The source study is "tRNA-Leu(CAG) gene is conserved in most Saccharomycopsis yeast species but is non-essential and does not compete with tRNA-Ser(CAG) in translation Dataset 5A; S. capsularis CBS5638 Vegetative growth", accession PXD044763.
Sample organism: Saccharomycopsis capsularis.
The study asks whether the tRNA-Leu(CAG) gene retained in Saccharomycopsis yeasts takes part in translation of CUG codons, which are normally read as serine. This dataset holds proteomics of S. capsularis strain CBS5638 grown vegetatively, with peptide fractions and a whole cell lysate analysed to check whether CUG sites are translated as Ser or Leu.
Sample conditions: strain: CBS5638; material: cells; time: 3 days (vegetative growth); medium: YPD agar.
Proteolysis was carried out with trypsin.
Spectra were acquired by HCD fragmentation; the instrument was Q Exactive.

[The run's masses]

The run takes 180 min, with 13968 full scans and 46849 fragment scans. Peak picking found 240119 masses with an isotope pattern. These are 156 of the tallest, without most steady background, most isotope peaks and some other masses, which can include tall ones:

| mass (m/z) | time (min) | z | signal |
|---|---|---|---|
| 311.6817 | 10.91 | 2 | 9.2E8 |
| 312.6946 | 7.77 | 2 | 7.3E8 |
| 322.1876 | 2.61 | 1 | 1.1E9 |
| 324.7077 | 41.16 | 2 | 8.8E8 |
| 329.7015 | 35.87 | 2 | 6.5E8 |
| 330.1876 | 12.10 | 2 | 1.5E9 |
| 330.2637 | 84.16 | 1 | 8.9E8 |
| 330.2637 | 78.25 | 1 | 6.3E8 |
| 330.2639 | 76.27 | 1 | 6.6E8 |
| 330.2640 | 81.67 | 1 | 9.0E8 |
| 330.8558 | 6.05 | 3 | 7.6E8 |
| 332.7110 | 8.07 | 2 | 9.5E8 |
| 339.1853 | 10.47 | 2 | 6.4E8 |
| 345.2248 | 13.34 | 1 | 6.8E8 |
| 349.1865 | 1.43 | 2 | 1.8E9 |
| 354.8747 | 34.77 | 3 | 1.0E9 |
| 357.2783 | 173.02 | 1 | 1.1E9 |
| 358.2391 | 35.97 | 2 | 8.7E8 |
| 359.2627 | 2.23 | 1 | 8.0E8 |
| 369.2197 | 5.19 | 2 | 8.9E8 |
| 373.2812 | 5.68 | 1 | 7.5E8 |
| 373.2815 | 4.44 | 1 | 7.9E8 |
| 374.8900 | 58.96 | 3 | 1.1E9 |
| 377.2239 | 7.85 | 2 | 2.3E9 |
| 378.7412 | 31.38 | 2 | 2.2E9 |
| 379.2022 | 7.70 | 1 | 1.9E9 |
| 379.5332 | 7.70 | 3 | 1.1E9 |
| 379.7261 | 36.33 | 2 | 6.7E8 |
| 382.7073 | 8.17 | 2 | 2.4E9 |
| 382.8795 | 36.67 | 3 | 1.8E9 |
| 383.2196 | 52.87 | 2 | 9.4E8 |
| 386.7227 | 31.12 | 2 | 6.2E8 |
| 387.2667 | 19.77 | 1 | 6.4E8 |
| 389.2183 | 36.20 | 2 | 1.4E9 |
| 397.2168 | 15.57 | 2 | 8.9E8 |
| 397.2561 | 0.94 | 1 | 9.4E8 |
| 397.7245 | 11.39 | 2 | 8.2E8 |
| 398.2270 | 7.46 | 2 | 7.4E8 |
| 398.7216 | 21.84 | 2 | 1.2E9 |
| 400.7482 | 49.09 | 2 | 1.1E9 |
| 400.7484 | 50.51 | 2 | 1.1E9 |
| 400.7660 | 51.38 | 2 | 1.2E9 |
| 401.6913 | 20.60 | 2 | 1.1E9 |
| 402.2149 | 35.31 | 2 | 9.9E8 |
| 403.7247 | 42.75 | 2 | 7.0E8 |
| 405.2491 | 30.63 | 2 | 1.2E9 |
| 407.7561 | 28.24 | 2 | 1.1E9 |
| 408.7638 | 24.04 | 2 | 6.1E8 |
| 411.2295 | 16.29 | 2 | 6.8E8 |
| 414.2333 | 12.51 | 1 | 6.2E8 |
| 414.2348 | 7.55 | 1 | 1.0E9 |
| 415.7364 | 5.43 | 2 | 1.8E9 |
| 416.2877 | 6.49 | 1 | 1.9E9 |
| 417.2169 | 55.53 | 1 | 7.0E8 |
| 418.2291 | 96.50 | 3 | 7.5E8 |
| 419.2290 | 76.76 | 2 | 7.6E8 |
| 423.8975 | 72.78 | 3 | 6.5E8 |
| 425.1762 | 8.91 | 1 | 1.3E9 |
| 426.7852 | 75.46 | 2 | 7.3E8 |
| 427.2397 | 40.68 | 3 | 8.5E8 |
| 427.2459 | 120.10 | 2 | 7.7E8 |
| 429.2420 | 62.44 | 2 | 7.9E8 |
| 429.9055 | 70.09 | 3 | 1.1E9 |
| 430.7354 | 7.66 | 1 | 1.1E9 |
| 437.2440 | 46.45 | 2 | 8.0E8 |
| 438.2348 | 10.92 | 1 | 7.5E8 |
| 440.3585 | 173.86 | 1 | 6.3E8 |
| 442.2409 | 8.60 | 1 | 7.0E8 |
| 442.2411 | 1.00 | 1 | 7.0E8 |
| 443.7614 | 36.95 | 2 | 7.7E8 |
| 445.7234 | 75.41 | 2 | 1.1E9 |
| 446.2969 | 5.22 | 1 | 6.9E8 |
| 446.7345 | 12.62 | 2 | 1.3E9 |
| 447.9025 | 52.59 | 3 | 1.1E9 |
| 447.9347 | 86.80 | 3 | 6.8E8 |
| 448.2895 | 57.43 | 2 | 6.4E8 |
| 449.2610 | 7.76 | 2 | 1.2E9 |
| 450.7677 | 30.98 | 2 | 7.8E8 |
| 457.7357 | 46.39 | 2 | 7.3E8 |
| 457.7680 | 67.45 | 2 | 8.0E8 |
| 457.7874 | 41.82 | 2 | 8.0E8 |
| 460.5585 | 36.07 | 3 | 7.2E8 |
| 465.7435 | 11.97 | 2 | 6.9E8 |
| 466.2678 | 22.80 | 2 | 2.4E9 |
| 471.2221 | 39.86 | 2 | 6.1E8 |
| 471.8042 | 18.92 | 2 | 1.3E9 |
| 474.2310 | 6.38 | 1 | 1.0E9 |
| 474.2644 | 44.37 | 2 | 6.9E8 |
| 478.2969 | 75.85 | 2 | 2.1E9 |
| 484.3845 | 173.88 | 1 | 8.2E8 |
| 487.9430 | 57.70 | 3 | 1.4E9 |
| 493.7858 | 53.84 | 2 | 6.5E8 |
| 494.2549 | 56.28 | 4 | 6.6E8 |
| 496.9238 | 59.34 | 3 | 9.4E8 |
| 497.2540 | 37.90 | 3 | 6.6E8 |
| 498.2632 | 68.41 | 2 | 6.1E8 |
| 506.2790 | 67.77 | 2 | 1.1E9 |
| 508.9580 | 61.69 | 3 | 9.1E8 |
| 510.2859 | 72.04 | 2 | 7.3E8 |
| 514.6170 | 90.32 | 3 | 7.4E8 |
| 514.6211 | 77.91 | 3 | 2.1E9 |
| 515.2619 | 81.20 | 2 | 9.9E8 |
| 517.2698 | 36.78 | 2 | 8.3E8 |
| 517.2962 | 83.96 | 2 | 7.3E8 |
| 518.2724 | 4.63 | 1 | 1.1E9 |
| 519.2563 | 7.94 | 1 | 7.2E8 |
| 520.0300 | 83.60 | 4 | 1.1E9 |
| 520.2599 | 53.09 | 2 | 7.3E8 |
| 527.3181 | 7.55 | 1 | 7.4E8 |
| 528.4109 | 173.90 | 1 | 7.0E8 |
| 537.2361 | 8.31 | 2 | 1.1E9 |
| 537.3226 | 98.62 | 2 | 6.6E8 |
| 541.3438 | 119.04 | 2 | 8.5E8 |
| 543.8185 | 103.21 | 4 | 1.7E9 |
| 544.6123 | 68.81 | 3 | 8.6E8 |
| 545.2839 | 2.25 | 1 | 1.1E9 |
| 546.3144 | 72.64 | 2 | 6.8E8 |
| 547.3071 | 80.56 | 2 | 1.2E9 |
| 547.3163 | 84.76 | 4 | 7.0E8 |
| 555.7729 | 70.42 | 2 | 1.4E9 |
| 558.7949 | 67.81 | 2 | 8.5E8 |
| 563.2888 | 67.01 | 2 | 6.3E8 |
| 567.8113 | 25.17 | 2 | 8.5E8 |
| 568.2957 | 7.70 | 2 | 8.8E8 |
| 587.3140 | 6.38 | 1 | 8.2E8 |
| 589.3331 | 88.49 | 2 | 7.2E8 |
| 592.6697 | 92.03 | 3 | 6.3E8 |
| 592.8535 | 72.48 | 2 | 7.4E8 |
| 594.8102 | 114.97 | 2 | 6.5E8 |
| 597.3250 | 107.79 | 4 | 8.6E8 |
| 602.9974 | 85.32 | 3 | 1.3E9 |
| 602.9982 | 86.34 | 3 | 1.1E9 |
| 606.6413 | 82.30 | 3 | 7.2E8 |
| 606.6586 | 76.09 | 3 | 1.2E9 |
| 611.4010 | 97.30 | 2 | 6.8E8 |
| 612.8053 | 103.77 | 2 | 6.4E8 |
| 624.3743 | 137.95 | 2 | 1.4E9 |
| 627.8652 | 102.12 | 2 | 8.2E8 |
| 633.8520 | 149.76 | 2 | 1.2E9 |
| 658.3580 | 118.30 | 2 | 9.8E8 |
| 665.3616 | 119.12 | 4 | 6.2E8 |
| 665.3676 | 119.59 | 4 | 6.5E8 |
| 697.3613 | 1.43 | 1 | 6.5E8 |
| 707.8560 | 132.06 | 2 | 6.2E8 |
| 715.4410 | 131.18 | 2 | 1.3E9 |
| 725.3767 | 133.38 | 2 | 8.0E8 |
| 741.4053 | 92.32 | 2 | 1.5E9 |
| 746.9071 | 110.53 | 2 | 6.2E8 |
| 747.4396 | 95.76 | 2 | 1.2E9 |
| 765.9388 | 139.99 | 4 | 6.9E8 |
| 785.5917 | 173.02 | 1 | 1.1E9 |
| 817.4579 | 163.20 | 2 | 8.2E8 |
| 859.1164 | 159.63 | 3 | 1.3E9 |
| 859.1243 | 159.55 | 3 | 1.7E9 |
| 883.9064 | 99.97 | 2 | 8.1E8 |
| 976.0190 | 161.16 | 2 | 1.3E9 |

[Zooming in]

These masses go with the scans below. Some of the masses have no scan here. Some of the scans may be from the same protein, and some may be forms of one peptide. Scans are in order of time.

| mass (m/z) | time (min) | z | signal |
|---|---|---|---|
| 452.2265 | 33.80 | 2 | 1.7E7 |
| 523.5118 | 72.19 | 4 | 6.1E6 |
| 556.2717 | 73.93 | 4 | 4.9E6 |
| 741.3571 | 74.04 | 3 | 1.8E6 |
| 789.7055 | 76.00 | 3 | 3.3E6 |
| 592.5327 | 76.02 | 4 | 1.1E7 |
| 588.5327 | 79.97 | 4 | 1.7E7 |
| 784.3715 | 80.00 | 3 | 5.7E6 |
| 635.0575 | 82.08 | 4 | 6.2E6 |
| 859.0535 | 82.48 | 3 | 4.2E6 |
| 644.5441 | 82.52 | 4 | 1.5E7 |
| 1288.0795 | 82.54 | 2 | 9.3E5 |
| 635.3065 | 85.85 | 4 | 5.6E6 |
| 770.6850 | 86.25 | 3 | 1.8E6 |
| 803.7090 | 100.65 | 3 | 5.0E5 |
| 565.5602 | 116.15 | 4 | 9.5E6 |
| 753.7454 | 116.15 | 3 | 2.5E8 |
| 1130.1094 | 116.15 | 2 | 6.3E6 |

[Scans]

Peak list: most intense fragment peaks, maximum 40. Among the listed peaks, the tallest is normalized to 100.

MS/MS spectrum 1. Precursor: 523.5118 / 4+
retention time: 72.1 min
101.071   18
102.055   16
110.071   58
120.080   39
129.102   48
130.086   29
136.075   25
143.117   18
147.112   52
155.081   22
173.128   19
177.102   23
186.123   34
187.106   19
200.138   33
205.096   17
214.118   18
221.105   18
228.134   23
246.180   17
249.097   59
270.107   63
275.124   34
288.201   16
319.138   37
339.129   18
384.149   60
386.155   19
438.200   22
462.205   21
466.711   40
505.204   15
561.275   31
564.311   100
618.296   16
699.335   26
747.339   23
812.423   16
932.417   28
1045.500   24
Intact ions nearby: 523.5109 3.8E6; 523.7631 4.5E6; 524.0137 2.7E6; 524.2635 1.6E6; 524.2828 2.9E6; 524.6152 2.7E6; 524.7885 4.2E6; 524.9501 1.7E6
Peak identities: 147.11 y1 +K, 246.18 y2 +V, 564.31 y5 +GFN, 275.12 b2 +HH, 618.30 b5 +ETL, 747.34 b6 +E, 438.20 b7^2 +Q, 932.42 b8 +G, 466.71 b8^2, 1045.50 b9 +L, 129.10 y1-18, 130.09 y1-17, 386.16 b3-18, 155.08 int PG, 177.10 int GF-28, 186.12 int NV-28, 205.10 int GF, 214.12 int NV, 270.11 int PGD, 319.14 int GFN, 384.15 int PGDN, 101.07 imm. Q, 102.06 imm. E, 110.07 imm. H, 120.08 imm. F
Candidates, best first:
1. HHETLEQGLPGDNVGFNVK: 99%
Source protein: Translation elongation factor 1-alpha (A9QGY8, Saccharomycopsis capsularis)

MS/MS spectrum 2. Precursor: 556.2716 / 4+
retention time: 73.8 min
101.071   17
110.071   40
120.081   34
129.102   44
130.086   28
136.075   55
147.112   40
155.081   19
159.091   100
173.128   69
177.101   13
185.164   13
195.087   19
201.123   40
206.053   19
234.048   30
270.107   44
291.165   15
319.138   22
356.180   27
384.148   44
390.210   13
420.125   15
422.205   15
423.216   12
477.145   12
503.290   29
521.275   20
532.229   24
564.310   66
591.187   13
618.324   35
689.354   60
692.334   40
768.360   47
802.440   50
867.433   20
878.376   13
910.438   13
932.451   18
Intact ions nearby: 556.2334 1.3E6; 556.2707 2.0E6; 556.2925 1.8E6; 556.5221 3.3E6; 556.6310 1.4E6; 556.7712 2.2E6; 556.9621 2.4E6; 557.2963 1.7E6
Relative to scan 1, this peptide measures about 131.04 Da heavier. Shared peaks include scan 1's y1 and y5. Shifted by that mass, divided by the ion's charge: that scan's b6 to 878.38 (b7 here), b8^2 to 532.23 (b9^2 here).
Peak identities: 147.11 y1 +K, 564.31 y5, 878.38 b7, 532.23 b9^2 +QG, 129.10 y1-18, 130.09 y1-17, 932.45 y9-17, 270.11 int PGD, 319.14 int GFN, 384.15 int PGDN, 101.07 imm. Q, 110.07 imm. H, 120.08 imm. F
Candidates, best first:
1. MHHETLEQGLPGDNVGFNVK: 60%
2. something unlisted: 40%
Source protein: Translation elongation factor 1-alpha (A9QGY8, Saccharomycopsis capsularis), if the peptide is right

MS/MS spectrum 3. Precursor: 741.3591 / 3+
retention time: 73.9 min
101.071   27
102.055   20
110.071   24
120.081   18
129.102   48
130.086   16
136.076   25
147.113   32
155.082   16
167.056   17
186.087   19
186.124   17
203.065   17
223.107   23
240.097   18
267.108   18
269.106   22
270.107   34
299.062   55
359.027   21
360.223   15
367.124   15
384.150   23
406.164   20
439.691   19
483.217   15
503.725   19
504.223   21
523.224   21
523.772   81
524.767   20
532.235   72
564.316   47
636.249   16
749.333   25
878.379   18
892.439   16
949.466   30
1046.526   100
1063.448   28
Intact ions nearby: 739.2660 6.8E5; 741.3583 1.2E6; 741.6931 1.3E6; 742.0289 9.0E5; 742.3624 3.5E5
Against scan 1, this peptide measures about 131.04 Da heavier. Recurring here: that scan's y1 and y5. Moved by the same mass, divided by the ion's charge: that scan's b2 to 406.16 (b3 here), b5 to 749.33 (b6 here), b6 to 878.38 (b7 here), b7^2 to 503.73 (b8^2 here), b8 to 1063.45 (b9 here).
Peak identities: 147.11 y1 +K, 360.22 y3 +NV, 564.32 y5 +GF, 892.44 y8 +DNV, 949.47 y9 +G, 1046.53 y10 +P, 523.77 y10^2, 269.11 b2 +MH, 406.16 b3 +H, 636.25 b5 +ET, 749.33 b6 +L, 878.38 b7 +E, 439.69 b7^2, 503.73 b8^2 +Q, 1063.45 b9 +G, 532.24 b9^2, 129.10 y1-18, 130.09 y1-17, 523.22 b9-18^2, 155.08 int PG, 186.09 int QG, 267.11 int HE, 270.11 int PGD, 384.15 int PGDN, 483.22 int PGDNV, 101.07 imm. Q, 102.06 imm. E, 110.07 imm. H, 120.08 imm. F, 504.22 b8^2+i
Candidates, best first:
1. MHHETLEQGLPGDNVGFNVK: 99%
Source protein: Translation elongation factor 1-alpha (A9QGY8, Saccharomycopsis capsularis)

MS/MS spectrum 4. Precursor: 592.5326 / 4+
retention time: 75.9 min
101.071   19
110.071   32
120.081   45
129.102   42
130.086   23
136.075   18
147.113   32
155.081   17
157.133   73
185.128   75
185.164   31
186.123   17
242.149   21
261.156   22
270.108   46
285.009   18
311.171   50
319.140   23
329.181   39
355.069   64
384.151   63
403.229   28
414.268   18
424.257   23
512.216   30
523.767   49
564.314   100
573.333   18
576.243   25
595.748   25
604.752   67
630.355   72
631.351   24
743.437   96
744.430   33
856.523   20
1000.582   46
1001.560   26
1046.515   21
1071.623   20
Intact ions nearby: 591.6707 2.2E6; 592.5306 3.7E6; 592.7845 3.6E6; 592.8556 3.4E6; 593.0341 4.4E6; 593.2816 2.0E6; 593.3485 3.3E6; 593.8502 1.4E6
Relative to scan 3, the neutral mass is about 145.05 Da heavier. The peaks in common include scan 3's y1, y5 and y10^2. Moved by the same mass, divided by the ion's charge: scan 3's b7^2 to 512.22 (b8^2 here), b8^2 to 576.24 (b9^2 here), b9^2 to 604.75 (b10^2 here).
Peak identities: 147.11 y1 +K, 564.31 y5, 523.77 y10^2, 512.22 b8^2, 576.24 b9^2 +Q, 604.75 b10^2 +G, 129.10 y1-18, 130.09 y1-17, 595.75 b10-18^2, 270.11 int PGD, 319.14 int GFN, 384.15 int PGDN, 101.07 imm. Q, 110.07 imm. H, 120.08 imm. F
Candidates, best first:
1. EM[+15.9949]HHETLEQGLPGDNVGFNVK: 90%
Source protein: Translation elongation factor 1-alpha (A9QGY8, Saccharomycopsis capsularis)

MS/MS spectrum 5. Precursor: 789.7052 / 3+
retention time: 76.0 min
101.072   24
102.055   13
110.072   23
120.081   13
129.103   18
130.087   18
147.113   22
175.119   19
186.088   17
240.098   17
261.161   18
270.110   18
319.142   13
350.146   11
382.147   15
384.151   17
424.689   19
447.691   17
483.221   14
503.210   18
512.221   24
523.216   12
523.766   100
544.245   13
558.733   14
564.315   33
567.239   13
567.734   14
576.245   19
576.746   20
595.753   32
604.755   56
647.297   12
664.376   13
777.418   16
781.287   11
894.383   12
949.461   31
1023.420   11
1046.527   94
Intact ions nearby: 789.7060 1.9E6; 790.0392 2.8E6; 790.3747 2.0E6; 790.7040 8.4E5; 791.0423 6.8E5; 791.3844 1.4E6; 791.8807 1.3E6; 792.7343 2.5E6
The same neutral mass as scan 4, at another charge and at about the same time. Recurring here: that scan's b8^2, b9^2, b10^2, y1, y5 and y10^2.
Peak identities: 147.11 y1 +K, 564.32 y5, 777.42 y7 +NV, 949.46 y9 +GD, 1046.53 y10 +P, 523.77 y10^2, 781.29 b6, 894.38 b7 +L, 447.69 b7^2, 1023.42 b8 +E, 512.22 b8^2, 576.25 b9^2 +Q, 604.76 b10^2 +G, 129.10 y1-18, 130.09 y1-17, 350.15 b3-64, 382.15 b6-18^2, 503.21 b8-18^2, 567.24 b9-18^2, 567.73 b9-17^2, 595.75 b10-18^2, 102.06 a1, 186.09 int QG, 270.11 int PGD, 319.14 int GFN, 384.15 int PGDN, 483.22 int PGDNV, 101.07 imm. Q, 110.07 imm. H, 120.08 imm. F, 576.75 b9^2+i
Candidates, best first:
1. EM[+15.9949]HHETLEQGLPGDNVGFNVK: 98%
Source protein: Translation elongation factor 1-alpha (A9QGY8, Saccharomycopsis capsularis)

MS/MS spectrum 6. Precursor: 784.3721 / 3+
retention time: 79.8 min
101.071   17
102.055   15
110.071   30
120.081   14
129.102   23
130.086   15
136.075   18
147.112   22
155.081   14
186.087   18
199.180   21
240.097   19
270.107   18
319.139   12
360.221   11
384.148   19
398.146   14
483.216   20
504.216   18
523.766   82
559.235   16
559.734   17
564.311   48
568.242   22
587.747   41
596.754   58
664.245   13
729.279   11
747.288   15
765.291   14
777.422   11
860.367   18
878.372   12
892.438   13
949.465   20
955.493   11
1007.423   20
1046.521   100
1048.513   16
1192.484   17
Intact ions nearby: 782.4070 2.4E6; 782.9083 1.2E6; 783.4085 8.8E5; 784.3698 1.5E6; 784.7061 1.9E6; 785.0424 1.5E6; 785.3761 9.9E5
Relative to scan 5, the neutral mass is about 16.00 Da lighter. Recurring here: that scan's y1, y5, y7, y9, y10 and y10^2. Moved by the same mass, divided by the ion's charge: scan 5's b6 to 765.29, b7 to 878.37, b8 to 1007.42, b8^2 to 504.22, b9^2 to 568.24.
Peak identities: 147.11 y1 +K, 360.22 y3 +NV, 564.31 y5 +GF, 777.42 y7 +NV, 892.44 y8 +D, 949.47 y9 +G, 1046.52 y10 +P, 523.77 y10^2, 398.15 b3 +EMH, 664.25 b5 +HE, 765.29 b6 +T, 878.37 b7 +L, 1007.42 b8 +E, 504.22 b8^2, 568.24 b9^2 +Q, 1192.48 b10 +G, 596.75 b10^2, 129.10 y1-18, 130.09 y1-17, 747.29 b6-18, 860.37 b7-18, 559.24 b9-18^2, 559.73 b9-17^2, 587.75 b10-18^2, 102.06 a1, 155.08 int PG, 186.09 int QG, 270.11 int PGD, 319.14 int GFN, 384.15 int PGDN, 483.22 int PGDNV, 101.07 imm. Q, 110.07 imm. H, 120.08 imm. F
Candidates, best first:
1. EMHHETLEQGLPGDNVGFNVK: 99%
Source protein: Translation elongation factor 1-alpha (A9QGY8, Saccharomycopsis capsularis)

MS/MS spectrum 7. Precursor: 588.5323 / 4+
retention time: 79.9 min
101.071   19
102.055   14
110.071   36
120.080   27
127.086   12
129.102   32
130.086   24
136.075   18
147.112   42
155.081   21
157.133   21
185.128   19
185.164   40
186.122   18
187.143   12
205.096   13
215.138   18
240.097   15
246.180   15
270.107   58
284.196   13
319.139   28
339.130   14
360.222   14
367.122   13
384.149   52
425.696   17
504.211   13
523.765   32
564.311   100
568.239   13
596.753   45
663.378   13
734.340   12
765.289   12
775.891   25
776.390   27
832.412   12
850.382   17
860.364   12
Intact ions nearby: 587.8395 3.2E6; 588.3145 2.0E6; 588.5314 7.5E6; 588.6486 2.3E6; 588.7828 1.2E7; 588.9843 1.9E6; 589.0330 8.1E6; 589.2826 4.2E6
Same neutral mass as scan 6, at another charge and at about the same time. Recurring here: that scan's b6, b8^2, b9^2, b10^2, y1, y3, y5 and y10^2.
Peak identities: 147.11 y1 +K, 246.18 y2 +V, 360.22 y3 +N, 564.31 y5 +GF, 663.38 y6 +V, 523.77 y10^2, 765.29 b6, 504.21 b8^2 +LE, 568.24 b9^2 +Q, 596.75 b10^2 +G, 129.10 y1-18, 130.09 y1-17, 860.36 b7-18, 102.06 a1, 127.09 int PG-28, 155.08 int PG, 187.14 int TL-28, 205.10 int GF, 215.14 int TL, 270.11 int PGD, 319.14 int GFN, 384.15 int PGDN, 101.07 imm. Q, 110.07 imm. H, 120.08 imm. F
Candidates, best first:
1. EMHHETLEQGLPGDNVGFNVK: 99%
Source protein: Translation elongation factor 1-alpha (A9QGY8, Saccharomycopsis capsularis)

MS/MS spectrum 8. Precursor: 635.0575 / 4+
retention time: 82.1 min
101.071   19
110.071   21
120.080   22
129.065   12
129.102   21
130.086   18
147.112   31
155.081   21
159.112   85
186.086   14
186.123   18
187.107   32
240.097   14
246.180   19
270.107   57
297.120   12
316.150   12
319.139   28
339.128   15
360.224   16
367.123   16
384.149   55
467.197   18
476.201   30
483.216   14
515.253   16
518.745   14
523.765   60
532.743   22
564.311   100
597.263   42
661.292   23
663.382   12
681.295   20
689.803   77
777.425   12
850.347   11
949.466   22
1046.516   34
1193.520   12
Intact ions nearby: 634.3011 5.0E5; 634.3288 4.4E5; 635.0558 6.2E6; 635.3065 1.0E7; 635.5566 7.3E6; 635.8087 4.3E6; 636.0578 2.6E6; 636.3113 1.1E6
Relative to scan 7, this peptide measures about 186.10 Da heavier. Recurring here: scan 7's y1, y2, y3, y5, y6 and y10^2. Shifted by that mass, divided by the ion's charge: scan 7's b8^2 to 597.26 (b10^2 here), b9^2 to 661.29 (b11^2 here), b10^2 to 689.80 (b12^2 here).
Peak identities: 147.11 y1 +K, 246.18 y2 +V, 360.22 y3 +N, 564.31 y5 +GF, 663.38 y6 +V, 777.43 y7 +N, 949.47 y9 +GD, 1046.52 y10 +P, 523.77 y10^2, 187.11 b2 +SV, 316.15 b3 +E, 850.35 b7, 476.20 b8^2 +T, 532.74 b9^2 +L, 1193.52 b10 +E, 597.26 b10^2, 661.29 b11^2 +Q, 689.80 b12^2 +G, 129.10 y1-18, 130.09 y1-17, 515.25 y10-17^2, 467.20 b8-18^2, 681.30 b12-17^2, 159.11 a2, 155.08 int PG, 186.09 int QG, 270.11 int PGD, 319.14 int GFN, 384.15 int PGDN, 483.22 int PGDNV, 101.07 imm. Q, 110.07 imm. H, 120.08 imm. F
Candidates, best first:
1. SVEMHHETLEQGLPGDNVGFNVK: 99%
Source protein: Translation elongation factor 1-alpha (A9QGY8, Saccharomycopsis capsularis)

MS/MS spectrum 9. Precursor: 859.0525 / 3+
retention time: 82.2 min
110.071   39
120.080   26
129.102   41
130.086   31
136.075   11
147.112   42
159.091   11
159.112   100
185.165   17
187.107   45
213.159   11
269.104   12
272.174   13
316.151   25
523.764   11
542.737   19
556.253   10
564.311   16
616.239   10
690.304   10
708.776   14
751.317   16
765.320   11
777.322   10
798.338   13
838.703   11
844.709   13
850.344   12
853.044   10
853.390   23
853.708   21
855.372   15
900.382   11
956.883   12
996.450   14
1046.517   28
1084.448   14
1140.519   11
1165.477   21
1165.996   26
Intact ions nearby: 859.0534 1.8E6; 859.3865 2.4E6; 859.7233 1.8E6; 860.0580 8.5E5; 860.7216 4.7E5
Against scan 8, this peptide measures about 37.93 Da heavier. Recurring here: that scan's b2, b3, b7, y1, y5, y10 and y10^2. Moved by the same mass, divided by the ion's charge: scan 8's b10^2 to 616.24, b12^2 to 708.78.
Peak identities: 147.11 y1 +K, 564.31 y5, 1046.52 y10, 523.76 y10^2, 996.45 y18^2, 187.11 b2 +SV, 316.15 b3 +E, 850.34 b7, 616.24 b10^2 +TLE[+37.9469], 708.78 b12^2 +QG, 765.32 b13^2 +L, 956.88 b17^2, 1165.48 b21^2, 129.10 y1-18, 130.09 y1-17, 159.11 a2, 853.04 prec-18^3, 853.39 prec-17^3, 269.10 int MH, 110.07 imm. H, 120.08 imm. F
Candidates, best first:
1. SVEMHHETLEQGLPGDNVGFNVK and a calcium ion in place of two protons (+37.947 Da), position not fixed by the fragments: 90%
Source protein: Translation elongation factor 1-alpha (A9QGY8, Saccharomycopsis capsularis)

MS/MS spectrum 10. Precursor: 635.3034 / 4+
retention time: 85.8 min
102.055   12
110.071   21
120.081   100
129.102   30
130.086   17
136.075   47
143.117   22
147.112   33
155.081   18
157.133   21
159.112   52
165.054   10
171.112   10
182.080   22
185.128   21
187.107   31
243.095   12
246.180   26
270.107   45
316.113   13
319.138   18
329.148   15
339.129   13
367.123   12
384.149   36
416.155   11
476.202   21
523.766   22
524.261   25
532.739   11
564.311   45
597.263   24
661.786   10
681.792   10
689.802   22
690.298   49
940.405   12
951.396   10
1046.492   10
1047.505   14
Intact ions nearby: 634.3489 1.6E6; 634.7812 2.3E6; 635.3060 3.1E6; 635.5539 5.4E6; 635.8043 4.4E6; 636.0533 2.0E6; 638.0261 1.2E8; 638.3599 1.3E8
Against scan 8, the neutral mass is about 0.98 Da heavier. The peaks in common include that scan's b2, b8^2, b9^2, b10^2, b12^2, y1, y2 and y5. Shifted by that mass, divided by the ion's charge: scan 8's y10 to 1047.51, y10^2 to 524.26.
Peak identities: 147.11 y1 +K, 246.18 y2 +V, 564.31 y5 +GFN, 1047.51 y10, 524.26 y10^2, 187.11 b2 +SV, 951.40 b8, 476.20 b8^2, 532.74 b9^2 +L, 597.26 b10^2 +E, 689.80 b12^2 +QG, 129.10 y1-18, 130.09 y1-17, 159.11 a2, 143.12 int GL-28, 155.08 int PG, 171.11 int GL, 270.11 int PGD, 319.14 int GFN, 102.06 imm. E, 110.07 imm. H, 120.08 imm. F
Candidates, best first:
1. SVEMHHETLEQGLPGDN[+0.9840]VGFNVK: 65%
2. SVEMHHETLEQ[+0.9840]GLPGDNVGFNVK: 10%
3. something unlisted: 25%
Source protein: Translation elongation factor 1-alpha (A9QGY8, Saccharomycopsis capsularis), if the peptide is right

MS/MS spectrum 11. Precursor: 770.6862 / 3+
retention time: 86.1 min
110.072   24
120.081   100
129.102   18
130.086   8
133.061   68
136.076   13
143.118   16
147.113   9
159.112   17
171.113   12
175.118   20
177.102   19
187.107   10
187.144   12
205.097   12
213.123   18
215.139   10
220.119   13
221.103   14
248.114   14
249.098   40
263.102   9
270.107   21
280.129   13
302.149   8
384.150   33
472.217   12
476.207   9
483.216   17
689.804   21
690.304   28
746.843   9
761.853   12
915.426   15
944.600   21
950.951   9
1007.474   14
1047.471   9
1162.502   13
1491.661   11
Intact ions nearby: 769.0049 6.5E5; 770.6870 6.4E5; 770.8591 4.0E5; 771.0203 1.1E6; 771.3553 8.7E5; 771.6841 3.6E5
Against scan 8, the neutral mass is about 227.16 Da lighter. Recurring here: that scan's b2, b8^2 and b12^2. Moved by the same mass: scan 8's y3 to 133.06 (y1 here).
Peak identities: 133.06 y1 +N, 280.13 y2 +F, 187.11 b2 +SV, 476.21 b8^2, 689.80 b12^2, 263.10 y2-17, 915.43 y9-17, 159.11 a2, 270.11 int PGD, 384.15 int PGDN, 483.22 int PGDNV, 110.07 imm. H, 120.08 imm. F, 690.30 b12^2+i
Candidates, best first:
1. SVEMHHETLEQGLPGDNVGFN: 90%
Source protein: Translation elongation factor 1-alpha (A9QGY8, Saccharomycopsis capsularis)

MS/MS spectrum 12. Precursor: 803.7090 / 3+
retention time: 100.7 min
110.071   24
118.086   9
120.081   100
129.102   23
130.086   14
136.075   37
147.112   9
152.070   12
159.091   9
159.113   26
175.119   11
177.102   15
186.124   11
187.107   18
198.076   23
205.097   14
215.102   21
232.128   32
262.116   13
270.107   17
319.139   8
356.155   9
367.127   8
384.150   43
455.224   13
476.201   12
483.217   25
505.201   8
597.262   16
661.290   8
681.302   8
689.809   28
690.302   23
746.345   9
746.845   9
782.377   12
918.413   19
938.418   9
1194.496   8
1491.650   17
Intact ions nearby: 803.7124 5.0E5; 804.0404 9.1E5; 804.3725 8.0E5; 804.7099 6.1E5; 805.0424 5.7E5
Against scan 11, this peptide measures about 99.07 Da heavier. Recurring here: scan 11's b2, b8^2 and b12^2. Moved by the same mass: scan 11's y1 to 232.13 (y2 here).
Peak identities: 118.09 y1 +V, 232.13 y2 +N, 918.41 y9, 187.11 b2 +SV, 476.20 b8^2, 597.26 b10^2 +LE, 661.29 b11^2 +Q, 689.81 b12^2 +G, 746.35 b13^2 +L, 215.10 y2-17, 681.30 b12-17^2, 159.11 a2, 177.10 int GF-28, 205.10 int GF, 262.12 int FN, 270.11 int PGD, 319.14 int GFN, 384.15 int PGDN, 483.22 int PGDNV, 110.07 imm. H, 120.08 imm. F, 746.85 b13^2+i
Candidates, best first:
1. SVEMHHETLEQGLPGDNVGFNV: 90%
Source protein: Translation elongation factor 1-alpha (A9QGY8, Saccharomycopsis capsularis)

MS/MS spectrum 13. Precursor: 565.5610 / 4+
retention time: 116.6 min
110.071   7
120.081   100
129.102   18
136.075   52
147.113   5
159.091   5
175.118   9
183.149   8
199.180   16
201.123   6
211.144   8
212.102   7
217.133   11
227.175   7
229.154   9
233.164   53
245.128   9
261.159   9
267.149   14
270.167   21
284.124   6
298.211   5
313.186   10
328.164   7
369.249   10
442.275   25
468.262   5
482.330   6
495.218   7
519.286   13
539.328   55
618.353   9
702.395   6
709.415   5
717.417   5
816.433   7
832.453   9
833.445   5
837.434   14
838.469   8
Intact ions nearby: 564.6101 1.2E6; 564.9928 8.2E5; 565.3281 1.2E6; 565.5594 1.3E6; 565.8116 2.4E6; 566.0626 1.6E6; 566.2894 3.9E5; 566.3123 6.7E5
Peak identities: 175.12 y1 +R, 442.28 y4 +PLG, 539.33 y5 +P, 270.17 y5^2, 702.40 y6 +Y, 816.43 y7 +N, 261.16 b2 +FI, 233.16 a2, 183.15 int IP-28, 201.12 int LS, 211.14 int IP, 217.13 int PF-28, 245.13 int PF, 313.19 int PSK, 120.08 imm. F, 136.08 imm. Y
Candidates, best first:
1. FIPSKPLSVEPFTNYPPLGR: 90%
Source protein: Translation elongation factor 1-alpha (A9QGY8, Saccharomycopsis capsularis)

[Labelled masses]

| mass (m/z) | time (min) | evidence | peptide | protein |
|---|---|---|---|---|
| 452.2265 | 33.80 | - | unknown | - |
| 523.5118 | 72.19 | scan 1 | HHETLEQGLPGDNVGFNVK | Translation elongation factor 1-alpha (A9QGY8) |
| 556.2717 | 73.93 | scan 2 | MHHETLEQGLPGDNVGFNVK (uncertain) | Translation elongation factor 1-alpha (A9QGY8), if the peptide is right |
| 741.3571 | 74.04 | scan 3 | MHHETLEQGLPGDNVGFNVK | Translation elongation factor 1-alpha (A9QGY8) |
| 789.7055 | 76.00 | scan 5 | EM[+15.9949]HHETLEQGLPGDNVGFNVK | Translation elongation factor 1-alpha (A9QGY8) |
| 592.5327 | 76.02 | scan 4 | EM[+15.9949]HHETLEQGLPGDNVGFNVK | Translation elongation factor 1-alpha (A9QGY8) |
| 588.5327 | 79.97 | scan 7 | EMHHETLEQGLPGDNVGFNVK | Translation elongation factor 1-alpha (A9QGY8) |
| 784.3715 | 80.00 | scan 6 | EMHHETLEQGLPGDNVGFNVK | Translation elongation factor 1-alpha (A9QGY8) |
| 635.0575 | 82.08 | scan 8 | SVEMHHETLEQGLPGDNVGFNVK | Translation elongation factor 1-alpha (A9QGY8) |
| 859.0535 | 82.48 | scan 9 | SVEMHHETLEQGLPGDNVGFNVK plus a calcium ion in place of two protons (+37.947 Da), site not determined | Translation elongation factor 1-alpha (A9QGY8) |
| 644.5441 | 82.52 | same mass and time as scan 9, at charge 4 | SVEMHHETLEQGLPGDNVGFNVK and a calcium ion in place of two protons (+37.947 Da), position not fixed by the fragments | Translation elongation factor 1-alpha (A9QGY8) |
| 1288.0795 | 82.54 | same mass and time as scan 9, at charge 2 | SVEMHHETLEQGLPGDNVGFNVK with a calcium ion in place of two protons (+37.947 Da); the site is not settled | Translation elongation factor 1-alpha (A9QGY8) |
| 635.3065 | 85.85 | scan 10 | SVEMHHETLEQGLPGDN[+0.9840]VGFNVK (uncertain) | Translation elongation factor 1-alpha (A9QGY8), if the peptide is right |
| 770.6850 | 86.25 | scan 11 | SVEMHHETLEQGLPGDNVGFN | Translation elongation factor 1-alpha (A9QGY8) |
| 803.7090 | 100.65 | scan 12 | SVEMHHETLEQGLPGDNVGFNV | Translation elongation factor 1-alpha (A9QGY8) |
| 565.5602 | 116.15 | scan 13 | FIPSKPLSVEPFTNYPPLGR | Translation elongation factor 1-alpha (A9QGY8) |
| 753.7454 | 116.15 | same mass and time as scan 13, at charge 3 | FIPSKPLSVEPFTNYPPLGR | Translation elongation factor 1-alpha (A9QGY8) |
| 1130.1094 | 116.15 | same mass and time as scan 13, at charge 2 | FIPSKPLSVEPFTNYPPLGR | Translation elongation factor 1-alpha (A9QGY8) |

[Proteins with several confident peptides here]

- Scans 1, 3, 4, 5, 6, 7, 8, 9, 11, 12 and 13: 7 peptides of Translation elongation factor 1-alpha (A9QGY8, Saccharomycopsis capsularis). These scans cover residues 190-212 and 303-322 of its 325 residues. Scans 2 and 10 may belong here too.